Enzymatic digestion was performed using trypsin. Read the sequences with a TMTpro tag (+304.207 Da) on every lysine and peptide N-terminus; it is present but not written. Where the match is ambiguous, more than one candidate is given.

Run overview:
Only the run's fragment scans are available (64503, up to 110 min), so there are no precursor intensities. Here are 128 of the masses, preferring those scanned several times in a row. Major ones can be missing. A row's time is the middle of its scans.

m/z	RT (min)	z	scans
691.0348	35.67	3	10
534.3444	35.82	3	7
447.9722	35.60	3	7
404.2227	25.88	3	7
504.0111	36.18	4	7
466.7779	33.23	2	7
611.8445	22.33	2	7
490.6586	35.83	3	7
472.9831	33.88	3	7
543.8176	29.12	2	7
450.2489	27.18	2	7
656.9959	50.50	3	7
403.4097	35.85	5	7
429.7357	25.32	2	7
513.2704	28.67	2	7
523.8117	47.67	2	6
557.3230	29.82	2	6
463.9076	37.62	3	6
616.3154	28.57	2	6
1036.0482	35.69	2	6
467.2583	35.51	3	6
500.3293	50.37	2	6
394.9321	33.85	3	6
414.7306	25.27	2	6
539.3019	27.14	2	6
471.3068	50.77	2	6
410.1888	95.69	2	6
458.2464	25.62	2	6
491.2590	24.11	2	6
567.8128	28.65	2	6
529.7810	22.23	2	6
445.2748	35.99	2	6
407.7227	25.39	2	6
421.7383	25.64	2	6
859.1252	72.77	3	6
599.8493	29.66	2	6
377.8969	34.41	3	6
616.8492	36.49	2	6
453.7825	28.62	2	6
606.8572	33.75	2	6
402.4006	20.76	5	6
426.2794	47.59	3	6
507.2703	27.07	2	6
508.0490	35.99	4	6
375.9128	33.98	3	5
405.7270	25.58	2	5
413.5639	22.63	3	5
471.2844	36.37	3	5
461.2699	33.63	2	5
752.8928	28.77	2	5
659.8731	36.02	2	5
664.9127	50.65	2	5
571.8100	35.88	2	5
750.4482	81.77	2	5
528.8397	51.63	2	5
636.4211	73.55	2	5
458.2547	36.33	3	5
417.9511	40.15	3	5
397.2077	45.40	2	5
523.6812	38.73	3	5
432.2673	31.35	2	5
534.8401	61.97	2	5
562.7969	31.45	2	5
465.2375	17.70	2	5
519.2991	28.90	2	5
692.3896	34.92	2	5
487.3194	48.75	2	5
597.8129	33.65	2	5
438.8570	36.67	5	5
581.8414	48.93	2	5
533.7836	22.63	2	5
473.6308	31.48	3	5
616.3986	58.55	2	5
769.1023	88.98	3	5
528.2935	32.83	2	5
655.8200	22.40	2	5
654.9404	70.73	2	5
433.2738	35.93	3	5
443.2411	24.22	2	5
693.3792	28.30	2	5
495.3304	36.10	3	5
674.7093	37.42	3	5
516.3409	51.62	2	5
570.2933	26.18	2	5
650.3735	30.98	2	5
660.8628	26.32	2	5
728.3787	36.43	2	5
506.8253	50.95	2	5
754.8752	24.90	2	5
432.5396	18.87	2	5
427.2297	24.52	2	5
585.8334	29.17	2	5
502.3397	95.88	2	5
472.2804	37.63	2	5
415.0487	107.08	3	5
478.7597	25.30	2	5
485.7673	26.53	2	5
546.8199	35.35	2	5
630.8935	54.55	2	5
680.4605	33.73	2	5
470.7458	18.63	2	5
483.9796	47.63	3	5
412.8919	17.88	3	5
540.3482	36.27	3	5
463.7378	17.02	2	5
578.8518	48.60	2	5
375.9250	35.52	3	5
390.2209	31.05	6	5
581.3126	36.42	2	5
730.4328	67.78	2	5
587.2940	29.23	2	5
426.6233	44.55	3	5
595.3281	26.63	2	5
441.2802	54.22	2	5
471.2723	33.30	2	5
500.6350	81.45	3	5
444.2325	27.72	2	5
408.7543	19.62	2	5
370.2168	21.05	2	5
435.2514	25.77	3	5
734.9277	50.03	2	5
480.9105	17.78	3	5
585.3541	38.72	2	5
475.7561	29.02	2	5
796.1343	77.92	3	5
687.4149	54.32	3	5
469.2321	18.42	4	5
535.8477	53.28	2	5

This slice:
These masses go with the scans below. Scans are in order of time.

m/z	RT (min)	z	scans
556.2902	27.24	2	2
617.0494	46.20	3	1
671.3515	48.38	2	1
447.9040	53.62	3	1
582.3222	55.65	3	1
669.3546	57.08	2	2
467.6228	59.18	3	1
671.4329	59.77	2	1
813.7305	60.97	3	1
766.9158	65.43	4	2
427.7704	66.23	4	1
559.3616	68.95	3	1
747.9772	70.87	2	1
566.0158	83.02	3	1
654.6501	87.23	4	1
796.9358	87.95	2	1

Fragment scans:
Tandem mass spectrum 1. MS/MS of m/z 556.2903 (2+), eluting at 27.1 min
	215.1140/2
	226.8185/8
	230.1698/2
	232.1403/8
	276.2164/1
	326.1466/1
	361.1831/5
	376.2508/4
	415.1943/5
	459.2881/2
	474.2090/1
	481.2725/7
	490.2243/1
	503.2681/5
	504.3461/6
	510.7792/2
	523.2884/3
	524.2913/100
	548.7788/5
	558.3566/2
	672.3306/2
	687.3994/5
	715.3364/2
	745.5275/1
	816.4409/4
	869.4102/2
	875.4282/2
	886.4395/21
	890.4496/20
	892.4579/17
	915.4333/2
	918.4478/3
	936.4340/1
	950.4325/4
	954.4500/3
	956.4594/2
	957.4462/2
Ions assigned: y2-NH3 at 215.1140, y2 at 232.1403, y3 at 361.1831, b1 at 376.2508, b2-CH4SO at 459.2881, y4 at 490.2243, b2 at 523.2884, precursor-CH4SO++ at 524.2913, b3-CH4SO at 558.3566, y6-CH4SO at 672.3306, b4-CH4SO at 687.3994, b5-CH4SO at 816.4409
Leading candidate: AM[Oxidation]VEEGR (90%)

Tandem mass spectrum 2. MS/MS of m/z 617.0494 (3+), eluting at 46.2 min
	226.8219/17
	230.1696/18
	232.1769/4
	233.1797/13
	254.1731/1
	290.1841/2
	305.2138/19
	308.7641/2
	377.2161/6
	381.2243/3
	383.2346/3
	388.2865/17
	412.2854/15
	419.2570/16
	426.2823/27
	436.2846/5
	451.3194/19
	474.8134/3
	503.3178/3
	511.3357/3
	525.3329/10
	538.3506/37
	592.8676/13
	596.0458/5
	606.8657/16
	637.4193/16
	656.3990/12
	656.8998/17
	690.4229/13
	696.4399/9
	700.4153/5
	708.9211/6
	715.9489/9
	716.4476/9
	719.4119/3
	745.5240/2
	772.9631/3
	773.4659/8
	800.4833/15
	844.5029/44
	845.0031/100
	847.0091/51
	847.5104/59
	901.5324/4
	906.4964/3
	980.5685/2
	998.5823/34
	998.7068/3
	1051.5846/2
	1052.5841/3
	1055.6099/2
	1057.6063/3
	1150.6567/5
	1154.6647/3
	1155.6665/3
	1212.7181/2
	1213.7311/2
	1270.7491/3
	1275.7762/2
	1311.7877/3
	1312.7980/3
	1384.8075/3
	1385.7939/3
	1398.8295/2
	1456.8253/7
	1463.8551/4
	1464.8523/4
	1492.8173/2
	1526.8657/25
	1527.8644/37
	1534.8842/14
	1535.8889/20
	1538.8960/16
Ions assigned: cleaved tag at 305.2138, b1 at 419.2570, b2++ at 426.2823, y1 at 451.3194, b3++ at 474.8134, b4++ at 525.3329, y2 at 538.3506, b5++ at 606.8657, y3 at 637.4193, b6++ at 656.3990, b6++ M+1 at 656.8998, y7++ at 715.9489, y7++ M+1 at 716.4476, y4 at 800.4833, y5 at 901.5324, y6-H2O at 980.5685, y6 at 998.5823, b5 at 1212.7181, b5 M+1 at 1213.7311, b6 at 1311.7877, b6 M+1 at 1312.7980, b7 at 1398.8295
Leading candidate: NKPTYVSK (99%)

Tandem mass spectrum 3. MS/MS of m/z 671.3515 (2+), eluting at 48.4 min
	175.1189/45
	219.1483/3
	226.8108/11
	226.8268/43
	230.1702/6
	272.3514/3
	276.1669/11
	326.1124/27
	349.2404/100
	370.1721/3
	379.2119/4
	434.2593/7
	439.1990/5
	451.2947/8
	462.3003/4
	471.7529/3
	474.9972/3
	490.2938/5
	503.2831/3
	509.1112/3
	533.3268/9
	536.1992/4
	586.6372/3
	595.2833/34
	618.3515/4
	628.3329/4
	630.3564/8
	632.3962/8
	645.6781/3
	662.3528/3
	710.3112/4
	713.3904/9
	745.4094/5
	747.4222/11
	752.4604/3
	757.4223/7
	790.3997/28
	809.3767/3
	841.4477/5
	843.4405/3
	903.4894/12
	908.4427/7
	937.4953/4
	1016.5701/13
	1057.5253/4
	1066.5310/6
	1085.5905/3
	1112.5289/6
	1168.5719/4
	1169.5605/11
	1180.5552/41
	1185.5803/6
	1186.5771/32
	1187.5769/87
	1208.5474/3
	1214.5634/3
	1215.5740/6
Ions assigned: y1 at 175.1189, y2 at 276.1669, b1 at 434.2593, b2 at 533.3268, internal-DW[Trp->Kynurenin]ET at 536.1992, y4 at 595.2833, b3 at 632.3962, precursor-H2O++ at 662.3528, y5 at 710.3112, b4 at 747.4222, y6 at 809.3767, y7 at 908.4427, b5 at 937.4953, b6 at 1066.5310
Leading candidate: EVVDW[Trp->Kynurenin]ETR (90%)

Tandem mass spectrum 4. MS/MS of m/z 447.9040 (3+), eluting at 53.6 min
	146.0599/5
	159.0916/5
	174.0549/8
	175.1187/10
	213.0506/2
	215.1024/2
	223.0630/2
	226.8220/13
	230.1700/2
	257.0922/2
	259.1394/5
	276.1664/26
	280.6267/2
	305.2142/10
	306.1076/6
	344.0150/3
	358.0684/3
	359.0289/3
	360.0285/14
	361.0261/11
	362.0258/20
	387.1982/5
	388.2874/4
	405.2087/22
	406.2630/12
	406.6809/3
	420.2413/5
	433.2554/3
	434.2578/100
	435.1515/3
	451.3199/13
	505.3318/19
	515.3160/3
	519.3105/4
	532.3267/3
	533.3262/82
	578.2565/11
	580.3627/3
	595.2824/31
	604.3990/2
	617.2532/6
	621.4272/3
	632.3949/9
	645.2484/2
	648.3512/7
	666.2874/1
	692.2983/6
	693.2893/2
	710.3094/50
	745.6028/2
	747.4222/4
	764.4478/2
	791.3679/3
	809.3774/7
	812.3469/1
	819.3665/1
The same neutral mass as scan 3, at another charge, but 5 min later. Shared peaks include that scan's b2, b3, b4, y1, y2, y4, y5 and y6.
Ions assigned: imm W at 159.0916, y1 at 175.1187, internal-VD at 215.1024, y2-NH3 at 259.1394, y2 at 276.1664, cleaved tag at 305.2142, internal-DW[Trp->Kynurenin] at 306.1076, y3-H2O at 387.1982, y3 at 405.2087, a1 at 406.2630, b1 at 434.2578, internal-DW[Trp->Kynurenin]E at 435.1515, a2 at 505.3318, b2-H2O at 515.3160, b2 at 533.3262, y4-NH3 at 578.2565, y4 at 595.2824, a3 at 604.3990, b3 at 632.3949, y5-H2O at 692.2983, y5-NH3 at 693.2893, y5 at 710.3094, b4 at 747.4222, y6-H2O at 791.3679, y6 at 809.3774
Leading candidate: EVVDW[Trp->Kynurenin]ETR (90%)

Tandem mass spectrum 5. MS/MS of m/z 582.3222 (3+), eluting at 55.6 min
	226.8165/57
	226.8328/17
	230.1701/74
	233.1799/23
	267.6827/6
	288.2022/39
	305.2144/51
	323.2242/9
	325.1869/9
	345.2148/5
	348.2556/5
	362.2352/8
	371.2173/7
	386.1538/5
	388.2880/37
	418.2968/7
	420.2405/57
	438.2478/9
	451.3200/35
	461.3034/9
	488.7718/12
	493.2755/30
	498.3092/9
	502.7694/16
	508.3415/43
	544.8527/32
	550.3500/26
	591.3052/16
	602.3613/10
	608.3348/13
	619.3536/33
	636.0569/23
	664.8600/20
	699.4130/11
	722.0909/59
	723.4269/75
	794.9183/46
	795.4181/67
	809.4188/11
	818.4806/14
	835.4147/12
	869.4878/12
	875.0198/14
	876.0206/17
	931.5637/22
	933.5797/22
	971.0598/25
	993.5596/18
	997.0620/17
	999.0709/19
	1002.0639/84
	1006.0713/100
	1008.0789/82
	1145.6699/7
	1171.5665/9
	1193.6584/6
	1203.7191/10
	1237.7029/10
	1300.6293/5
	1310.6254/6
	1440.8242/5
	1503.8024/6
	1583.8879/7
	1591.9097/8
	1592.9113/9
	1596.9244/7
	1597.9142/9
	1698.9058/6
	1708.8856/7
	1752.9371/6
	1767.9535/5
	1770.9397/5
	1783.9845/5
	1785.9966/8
Ions assigned: y2 at 288.2022, cleaved tag at 305.2144, b3++ at 345.2148, y6++ at 371.2173, b1 at 418.2968, b5++ at 438.2478, b6++ at 502.7694, b9++ at 664.8600, y10 at 1171.5665, y11-NH3 at 1310.6254
Leading candidate: LRDGEEPLNELR (90%)

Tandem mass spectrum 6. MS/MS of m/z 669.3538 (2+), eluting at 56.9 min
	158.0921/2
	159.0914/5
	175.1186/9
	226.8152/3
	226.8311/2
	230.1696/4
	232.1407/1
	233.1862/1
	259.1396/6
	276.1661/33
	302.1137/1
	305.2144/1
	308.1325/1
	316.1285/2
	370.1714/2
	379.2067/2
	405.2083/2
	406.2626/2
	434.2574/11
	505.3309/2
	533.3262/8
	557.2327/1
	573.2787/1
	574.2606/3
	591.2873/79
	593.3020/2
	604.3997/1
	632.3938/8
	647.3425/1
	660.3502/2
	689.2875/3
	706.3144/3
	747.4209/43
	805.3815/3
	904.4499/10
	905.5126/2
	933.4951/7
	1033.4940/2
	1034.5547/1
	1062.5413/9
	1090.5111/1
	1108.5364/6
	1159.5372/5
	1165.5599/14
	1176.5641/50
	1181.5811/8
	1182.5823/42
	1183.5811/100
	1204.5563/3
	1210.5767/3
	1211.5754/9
Relative to scan 3, this peptide measures about 4.00 Da lighter. Shared peaks include that scan's b1, b2, b3, b4, y1 and y2. Shifted by that mass: scan 3's b5 to 933.4951, b6 to 1062.5413, y4 to 591.2873, y5 to 706.3144, y6 to 805.3815.
Ions assigned: y1-NH3 at 158.0921, imm W at 159.0914, y1 at 175.1186, y2-NH3 at 259.1396, y2 at 276.1661, internal-DW at 302.1137, cleaved tag at 305.2144, internal-WE at 316.1285, y3 at 405.2083, a1 at 406.2626, b1 at 434.2574, a2 at 505.3309, b2 at 533.3262, y4-H2O at 573.2787, y4-NH3 at 574.2606, y4 at 591.2873, a3 at 604.3997, b3 at 632.3938, precursor-H2O++ at 660.3502, y5-NH3 at 689.2875, y5 at 706.3144, b4 at 747.4209, y6 at 805.3815, y7 at 904.4499, b5 at 933.4951, b6 at 1062.5413
Leading candidate: EVVDWETR (99%)

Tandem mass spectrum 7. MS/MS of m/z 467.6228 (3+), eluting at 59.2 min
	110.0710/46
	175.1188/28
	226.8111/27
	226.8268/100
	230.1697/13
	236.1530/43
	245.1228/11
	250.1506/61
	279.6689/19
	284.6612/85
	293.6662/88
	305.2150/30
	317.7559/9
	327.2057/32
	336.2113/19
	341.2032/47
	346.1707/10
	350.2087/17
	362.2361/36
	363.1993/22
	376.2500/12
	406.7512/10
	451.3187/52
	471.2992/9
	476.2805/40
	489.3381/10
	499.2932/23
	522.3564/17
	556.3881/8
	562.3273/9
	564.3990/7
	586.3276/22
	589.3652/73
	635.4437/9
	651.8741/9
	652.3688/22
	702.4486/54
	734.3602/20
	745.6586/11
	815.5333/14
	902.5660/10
Ions assigned: imm H at 110.0710, y1 at 175.1188, y2-NH3 at 245.1228, b2++ at 250.1506, b3-H2O++ at 284.6612, b3++ at 293.6662, cleaved tag at 305.2150, b4-H2O++ at 341.2032, y3-NH3 at 346.1707, b4++ at 350.2087, b1 at 362.2361, y3 at 363.1993, b5++ at 406.7512, a2 at 471.2992, y4 at 476.2805, b2 at 499.2932, b3 at 586.3276, y5 at 589.3652, y6 at 702.4486, y7 at 815.5333, y8 at 902.5660
Leading candidate: GHSLILLTSR (99%)

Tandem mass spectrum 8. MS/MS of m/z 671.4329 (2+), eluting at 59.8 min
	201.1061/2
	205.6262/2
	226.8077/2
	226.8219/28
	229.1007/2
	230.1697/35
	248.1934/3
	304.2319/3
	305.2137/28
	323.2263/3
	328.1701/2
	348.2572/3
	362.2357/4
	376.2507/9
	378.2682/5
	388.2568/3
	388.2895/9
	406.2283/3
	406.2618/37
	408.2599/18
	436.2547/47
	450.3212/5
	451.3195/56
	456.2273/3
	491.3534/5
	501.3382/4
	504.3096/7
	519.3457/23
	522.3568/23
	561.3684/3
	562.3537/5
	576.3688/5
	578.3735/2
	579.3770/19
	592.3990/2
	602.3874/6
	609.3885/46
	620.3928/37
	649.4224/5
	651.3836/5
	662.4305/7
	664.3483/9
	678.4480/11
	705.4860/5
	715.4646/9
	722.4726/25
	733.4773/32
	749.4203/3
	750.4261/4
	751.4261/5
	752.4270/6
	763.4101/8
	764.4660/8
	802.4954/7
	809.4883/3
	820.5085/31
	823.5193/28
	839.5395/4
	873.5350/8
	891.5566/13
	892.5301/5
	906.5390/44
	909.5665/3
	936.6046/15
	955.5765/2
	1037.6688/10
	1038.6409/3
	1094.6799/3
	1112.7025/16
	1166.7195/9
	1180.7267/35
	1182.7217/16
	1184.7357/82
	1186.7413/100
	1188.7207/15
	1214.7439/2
Ions assigned: cleaved tag at 305.2137, a1 at 378.2682, b1 at 406.2618, y1 at 451.3195, a2 at 491.3534, b2-H2O at 501.3382, b2 at 519.3457, y2 at 522.3568, a3 at 592.3990, b3-H2O at 602.3874, y3 at 609.3885, b3 at 620.3928, precursor-H2O++ at 662.4305, a4 at 705.4860, b4-H2O at 715.4646, y4 at 722.4726, b4 at 733.4773, b5-H2O at 802.4954, b5 at 820.5085, y5 at 823.5193, b6-H2O at 873.5350, y6 at 936.6046
Leading candidate: TLTLSAK (99%)

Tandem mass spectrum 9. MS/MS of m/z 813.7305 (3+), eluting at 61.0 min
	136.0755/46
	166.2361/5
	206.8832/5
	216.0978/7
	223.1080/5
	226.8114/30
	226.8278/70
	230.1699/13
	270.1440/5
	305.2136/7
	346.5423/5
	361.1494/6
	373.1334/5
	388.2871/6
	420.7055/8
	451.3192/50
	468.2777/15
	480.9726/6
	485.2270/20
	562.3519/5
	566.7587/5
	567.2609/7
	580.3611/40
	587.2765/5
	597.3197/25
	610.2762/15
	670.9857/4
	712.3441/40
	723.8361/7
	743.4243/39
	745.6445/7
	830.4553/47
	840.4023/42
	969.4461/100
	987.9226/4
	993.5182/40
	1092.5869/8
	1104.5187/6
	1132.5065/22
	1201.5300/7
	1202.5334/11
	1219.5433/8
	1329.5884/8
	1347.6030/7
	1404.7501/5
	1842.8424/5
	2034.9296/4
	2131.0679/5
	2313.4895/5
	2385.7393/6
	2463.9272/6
Ions assigned: imm Y at 136.0755, internal-SQ at 216.0978, cleaved tag at 305.2136, internal-EDQ at 373.1334, y1 at 451.3192, b1 at 468.2777, y2-H2O at 562.3519, y2 at 580.3611, b2 at 597.3197, b3 at 712.3441, y3 at 743.4243, y4 at 830.4553, b4 at 840.4023, b5 at 969.4461, y5 at 993.5182, y6 at 1092.5869, a6 at 1104.5187, b6 at 1132.5065, b7-H2O at 1201.5300, b7 at 1219.5433, b8-H2O at 1329.5884, b8 at 1347.6030
Leading candidate: YEDQEYSQVYSYEK (99%)

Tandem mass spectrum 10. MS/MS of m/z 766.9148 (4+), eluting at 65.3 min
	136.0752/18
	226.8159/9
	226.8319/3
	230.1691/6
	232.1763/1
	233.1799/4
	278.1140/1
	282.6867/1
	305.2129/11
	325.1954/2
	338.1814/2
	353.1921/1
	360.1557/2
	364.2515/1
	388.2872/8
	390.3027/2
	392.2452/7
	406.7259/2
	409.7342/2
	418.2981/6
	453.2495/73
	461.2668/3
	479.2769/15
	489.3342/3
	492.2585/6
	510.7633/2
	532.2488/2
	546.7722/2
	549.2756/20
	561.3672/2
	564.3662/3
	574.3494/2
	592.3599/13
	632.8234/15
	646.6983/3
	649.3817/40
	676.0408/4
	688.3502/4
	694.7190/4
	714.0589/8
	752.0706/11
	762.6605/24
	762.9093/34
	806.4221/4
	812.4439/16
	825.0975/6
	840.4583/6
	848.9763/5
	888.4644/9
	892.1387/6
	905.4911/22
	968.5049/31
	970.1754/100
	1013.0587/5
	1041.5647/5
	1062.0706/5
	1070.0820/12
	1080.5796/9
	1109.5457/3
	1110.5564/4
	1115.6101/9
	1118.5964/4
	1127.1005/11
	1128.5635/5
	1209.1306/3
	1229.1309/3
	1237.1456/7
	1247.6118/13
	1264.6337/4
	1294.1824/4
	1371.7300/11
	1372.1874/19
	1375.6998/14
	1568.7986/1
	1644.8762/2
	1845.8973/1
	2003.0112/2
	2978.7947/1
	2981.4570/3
Ions assigned: imm Y at 136.0752, internal-YN at 278.1140, cleaved tag at 305.2129, y2 at 338.1814, y5++ at 353.1921, internal-PFD at 360.1557, a1 at 364.2515, b1 at 392.2452, y6++ at 409.7342, y7++ at 453.2495, b2-H2O at 461.2668, b2 at 479.2769, y8++ at 510.7633, y4-NH3 at 532.2488, y4 at 549.2756, internal-QK at 561.3672, a3 at 564.3662, b3-H2O at 574.3494, b3 at 592.3599, y10++ at 632.8234, y13+++ at 646.6983, b4 at 649.3817, y5-NH3 at 688.3502, y15+++ at 694.7190, precursor-NH3++++ at 762.6605, precursor-NH3++++ M+1 at 762.9093, b5 at 812.4439, y19+++ at 825.0975, y11-NH3++ at 840.4583, y11++ at 848.9763, y7-NH3 at 888.4644, y7 at 905.4911, y14++ at 1013.0587, y15++ at 1041.5647, y16++ at 1070.0820, b15++ at 1080.5796, b9-H2O at 1109.5457, b9-H2O M+1 at 1110.5564, y17-NH3++ at 1118.5964, y17++ at 1127.1005, y19++ at 1237.1456, y10-NH3 at 1247.6118, y10 at 1264.6337
Leading candidate: SSLGYNGGSLQKPFDSIRPNYR (99%)

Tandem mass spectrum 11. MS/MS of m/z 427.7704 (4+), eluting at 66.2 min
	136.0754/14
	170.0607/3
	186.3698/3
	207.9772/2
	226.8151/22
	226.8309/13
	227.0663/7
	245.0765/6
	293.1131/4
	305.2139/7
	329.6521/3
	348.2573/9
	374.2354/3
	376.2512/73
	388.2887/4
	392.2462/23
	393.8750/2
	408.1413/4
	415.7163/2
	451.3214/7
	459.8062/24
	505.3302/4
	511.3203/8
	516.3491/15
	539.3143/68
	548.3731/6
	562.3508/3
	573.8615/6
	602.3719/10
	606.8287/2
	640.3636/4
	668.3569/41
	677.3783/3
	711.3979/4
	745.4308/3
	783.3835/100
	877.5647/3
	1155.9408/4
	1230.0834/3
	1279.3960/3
Ions assigned: cleaved tag at 305.2139, b1 at 392.2462, y1 at 451.3214, y5++ at 459.8062, b2 at 505.3302, y6++ at 516.3491, y2 at 548.3731, b3 at 562.3508, y7++ at 573.8615, y8++ at 602.3719, b4 at 677.3783
Leading candidate: SLGDITRLPK (99%)

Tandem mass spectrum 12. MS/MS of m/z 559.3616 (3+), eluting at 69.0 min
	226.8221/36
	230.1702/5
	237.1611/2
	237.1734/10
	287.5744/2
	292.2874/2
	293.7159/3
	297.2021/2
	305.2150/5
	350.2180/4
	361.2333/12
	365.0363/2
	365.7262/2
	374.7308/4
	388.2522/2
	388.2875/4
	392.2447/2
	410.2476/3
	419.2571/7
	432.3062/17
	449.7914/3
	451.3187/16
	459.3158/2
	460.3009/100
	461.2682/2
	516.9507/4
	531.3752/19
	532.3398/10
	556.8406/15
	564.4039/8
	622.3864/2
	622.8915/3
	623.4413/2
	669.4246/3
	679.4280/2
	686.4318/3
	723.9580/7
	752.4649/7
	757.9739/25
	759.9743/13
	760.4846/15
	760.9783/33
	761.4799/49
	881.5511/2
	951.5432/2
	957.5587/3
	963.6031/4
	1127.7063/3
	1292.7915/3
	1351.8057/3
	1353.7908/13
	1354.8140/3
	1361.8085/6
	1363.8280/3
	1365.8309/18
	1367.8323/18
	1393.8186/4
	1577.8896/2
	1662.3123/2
Ions assigned: cleaved tag at 305.2150, b1 at 419.2571, b5++ at 449.7914, y1 at 451.3187, b2 at 532.3398, b7++ at 556.8406, y2 at 564.4039, y3 at 679.4280, y4-H2O at 760.4846, b5-NH3 at 881.5511, y7-NH3 at 1127.7063
Leading candidate: NIPLRVDLK (90%)

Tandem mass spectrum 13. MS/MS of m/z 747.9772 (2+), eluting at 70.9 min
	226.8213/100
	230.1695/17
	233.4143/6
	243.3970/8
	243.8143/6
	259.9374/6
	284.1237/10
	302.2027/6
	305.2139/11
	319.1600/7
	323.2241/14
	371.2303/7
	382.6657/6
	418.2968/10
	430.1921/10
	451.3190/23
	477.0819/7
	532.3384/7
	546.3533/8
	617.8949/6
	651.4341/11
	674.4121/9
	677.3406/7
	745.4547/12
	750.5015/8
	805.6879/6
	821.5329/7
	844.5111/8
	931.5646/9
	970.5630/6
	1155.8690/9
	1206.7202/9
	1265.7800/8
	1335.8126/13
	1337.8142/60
Ions assigned: cleaved tag at 305.2139, y1 at 451.3190, y3 at 651.4341, b3 at 674.4121, b4 at 745.4547, y4 at 750.5015, y5 at 821.5329, b5 at 844.5111, b6 at 931.5646
Leading candidate: QQIAVSLK (80%)

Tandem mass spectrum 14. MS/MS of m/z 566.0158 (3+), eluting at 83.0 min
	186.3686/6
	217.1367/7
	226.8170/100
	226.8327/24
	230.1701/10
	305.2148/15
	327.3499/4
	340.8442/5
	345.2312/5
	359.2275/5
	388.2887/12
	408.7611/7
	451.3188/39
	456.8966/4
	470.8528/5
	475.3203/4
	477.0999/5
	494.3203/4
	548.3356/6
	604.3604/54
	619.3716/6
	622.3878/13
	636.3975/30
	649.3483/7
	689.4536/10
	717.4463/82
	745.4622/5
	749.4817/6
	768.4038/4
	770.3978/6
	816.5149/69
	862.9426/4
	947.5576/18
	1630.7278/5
Ions assigned: cleaved tag at 305.2148, y1 at 451.3188, y2-NH3 at 548.3356, b3 at 604.3604, y3-NH3 at 619.3716, y3 at 636.3975, a4 at 689.4536, b4 at 717.4463, y4 at 749.4817, b5 at 816.5149, b6 at 947.5576
Leading candidate: ELGIVMLANK (99%)

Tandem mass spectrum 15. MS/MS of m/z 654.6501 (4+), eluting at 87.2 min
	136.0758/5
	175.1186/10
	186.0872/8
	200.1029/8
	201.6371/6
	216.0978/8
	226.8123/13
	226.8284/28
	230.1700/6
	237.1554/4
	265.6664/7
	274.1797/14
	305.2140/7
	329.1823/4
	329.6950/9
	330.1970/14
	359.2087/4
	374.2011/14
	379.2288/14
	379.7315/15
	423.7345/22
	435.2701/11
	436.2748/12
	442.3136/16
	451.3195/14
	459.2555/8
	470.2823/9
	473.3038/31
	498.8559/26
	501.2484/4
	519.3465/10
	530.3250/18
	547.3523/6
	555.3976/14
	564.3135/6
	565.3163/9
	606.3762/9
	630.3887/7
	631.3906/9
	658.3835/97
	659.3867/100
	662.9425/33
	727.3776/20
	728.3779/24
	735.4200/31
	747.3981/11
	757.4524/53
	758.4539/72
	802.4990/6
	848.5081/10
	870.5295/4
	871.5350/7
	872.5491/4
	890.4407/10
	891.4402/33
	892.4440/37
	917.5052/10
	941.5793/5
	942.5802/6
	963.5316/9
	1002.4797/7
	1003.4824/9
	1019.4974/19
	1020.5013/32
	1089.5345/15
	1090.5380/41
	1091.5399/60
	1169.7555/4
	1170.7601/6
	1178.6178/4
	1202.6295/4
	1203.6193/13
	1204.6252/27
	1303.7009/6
Ions assigned: cleaved tag at 305.2140, y2++ at 442.3136, y1 at 451.3195, y3++ at 498.8559, b2 at 519.3465, y4++ at 555.3976, b3 at 606.3762, y6++ at 662.9425, b4 at 735.4200, b5 at 848.5081, b6 at 963.5316, b8 at 1178.6178
Leading candidate: TISEIDSQISQLIKK (90%)

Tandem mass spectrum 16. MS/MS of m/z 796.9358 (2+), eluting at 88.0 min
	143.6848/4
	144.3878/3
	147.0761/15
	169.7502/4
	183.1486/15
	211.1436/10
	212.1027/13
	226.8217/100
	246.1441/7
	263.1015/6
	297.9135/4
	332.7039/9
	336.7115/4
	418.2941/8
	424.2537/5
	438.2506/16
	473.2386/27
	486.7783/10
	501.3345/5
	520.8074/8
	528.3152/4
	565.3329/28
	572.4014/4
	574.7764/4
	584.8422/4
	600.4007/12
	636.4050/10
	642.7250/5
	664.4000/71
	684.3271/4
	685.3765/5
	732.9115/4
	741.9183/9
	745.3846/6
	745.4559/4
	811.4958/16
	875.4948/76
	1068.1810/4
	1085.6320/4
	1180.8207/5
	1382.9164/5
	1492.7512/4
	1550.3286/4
Ions assigned: y1 at 147.0761, y2 at 246.1441, b1 at 418.2941, internal-PIFD at 473.2386, b2-CH4SO at 501.3345, b2 at 565.3329, b3-CH4SO at 600.4007, a3 at 636.4050, b3 at 664.4000, b5-CH4SO at 811.4958, b5 at 875.4948, b7 at 1085.6320
Leading candidate: LM[Oxidation]VPNPIFDVQ (99%)

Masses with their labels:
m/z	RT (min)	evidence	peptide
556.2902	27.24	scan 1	AM[Oxidation]VEEGR
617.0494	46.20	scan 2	NKPTYVSK
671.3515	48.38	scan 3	EVVDW[Trp->Kynurenin]ETR
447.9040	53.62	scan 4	EVVDW[Trp->Kynurenin]ETR
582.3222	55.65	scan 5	LRDGEEPLNELR
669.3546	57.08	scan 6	EVVDWETR
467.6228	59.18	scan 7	GHSLILLTSR
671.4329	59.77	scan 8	TLTLSAK
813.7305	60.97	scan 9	YEDQEYSQVYSYEK
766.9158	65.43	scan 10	SSLGYNGGSLQKPFDSIRPNYR
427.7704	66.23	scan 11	SLGDITRLPK
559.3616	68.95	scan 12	NIPLRVDLK
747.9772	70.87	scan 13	QQIAVSLK (uncertain)
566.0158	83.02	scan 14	ELGIVMLANK
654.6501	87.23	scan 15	TISEIDSQISQLIKK
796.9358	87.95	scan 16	LM[Oxidation]VPNPIFDVQ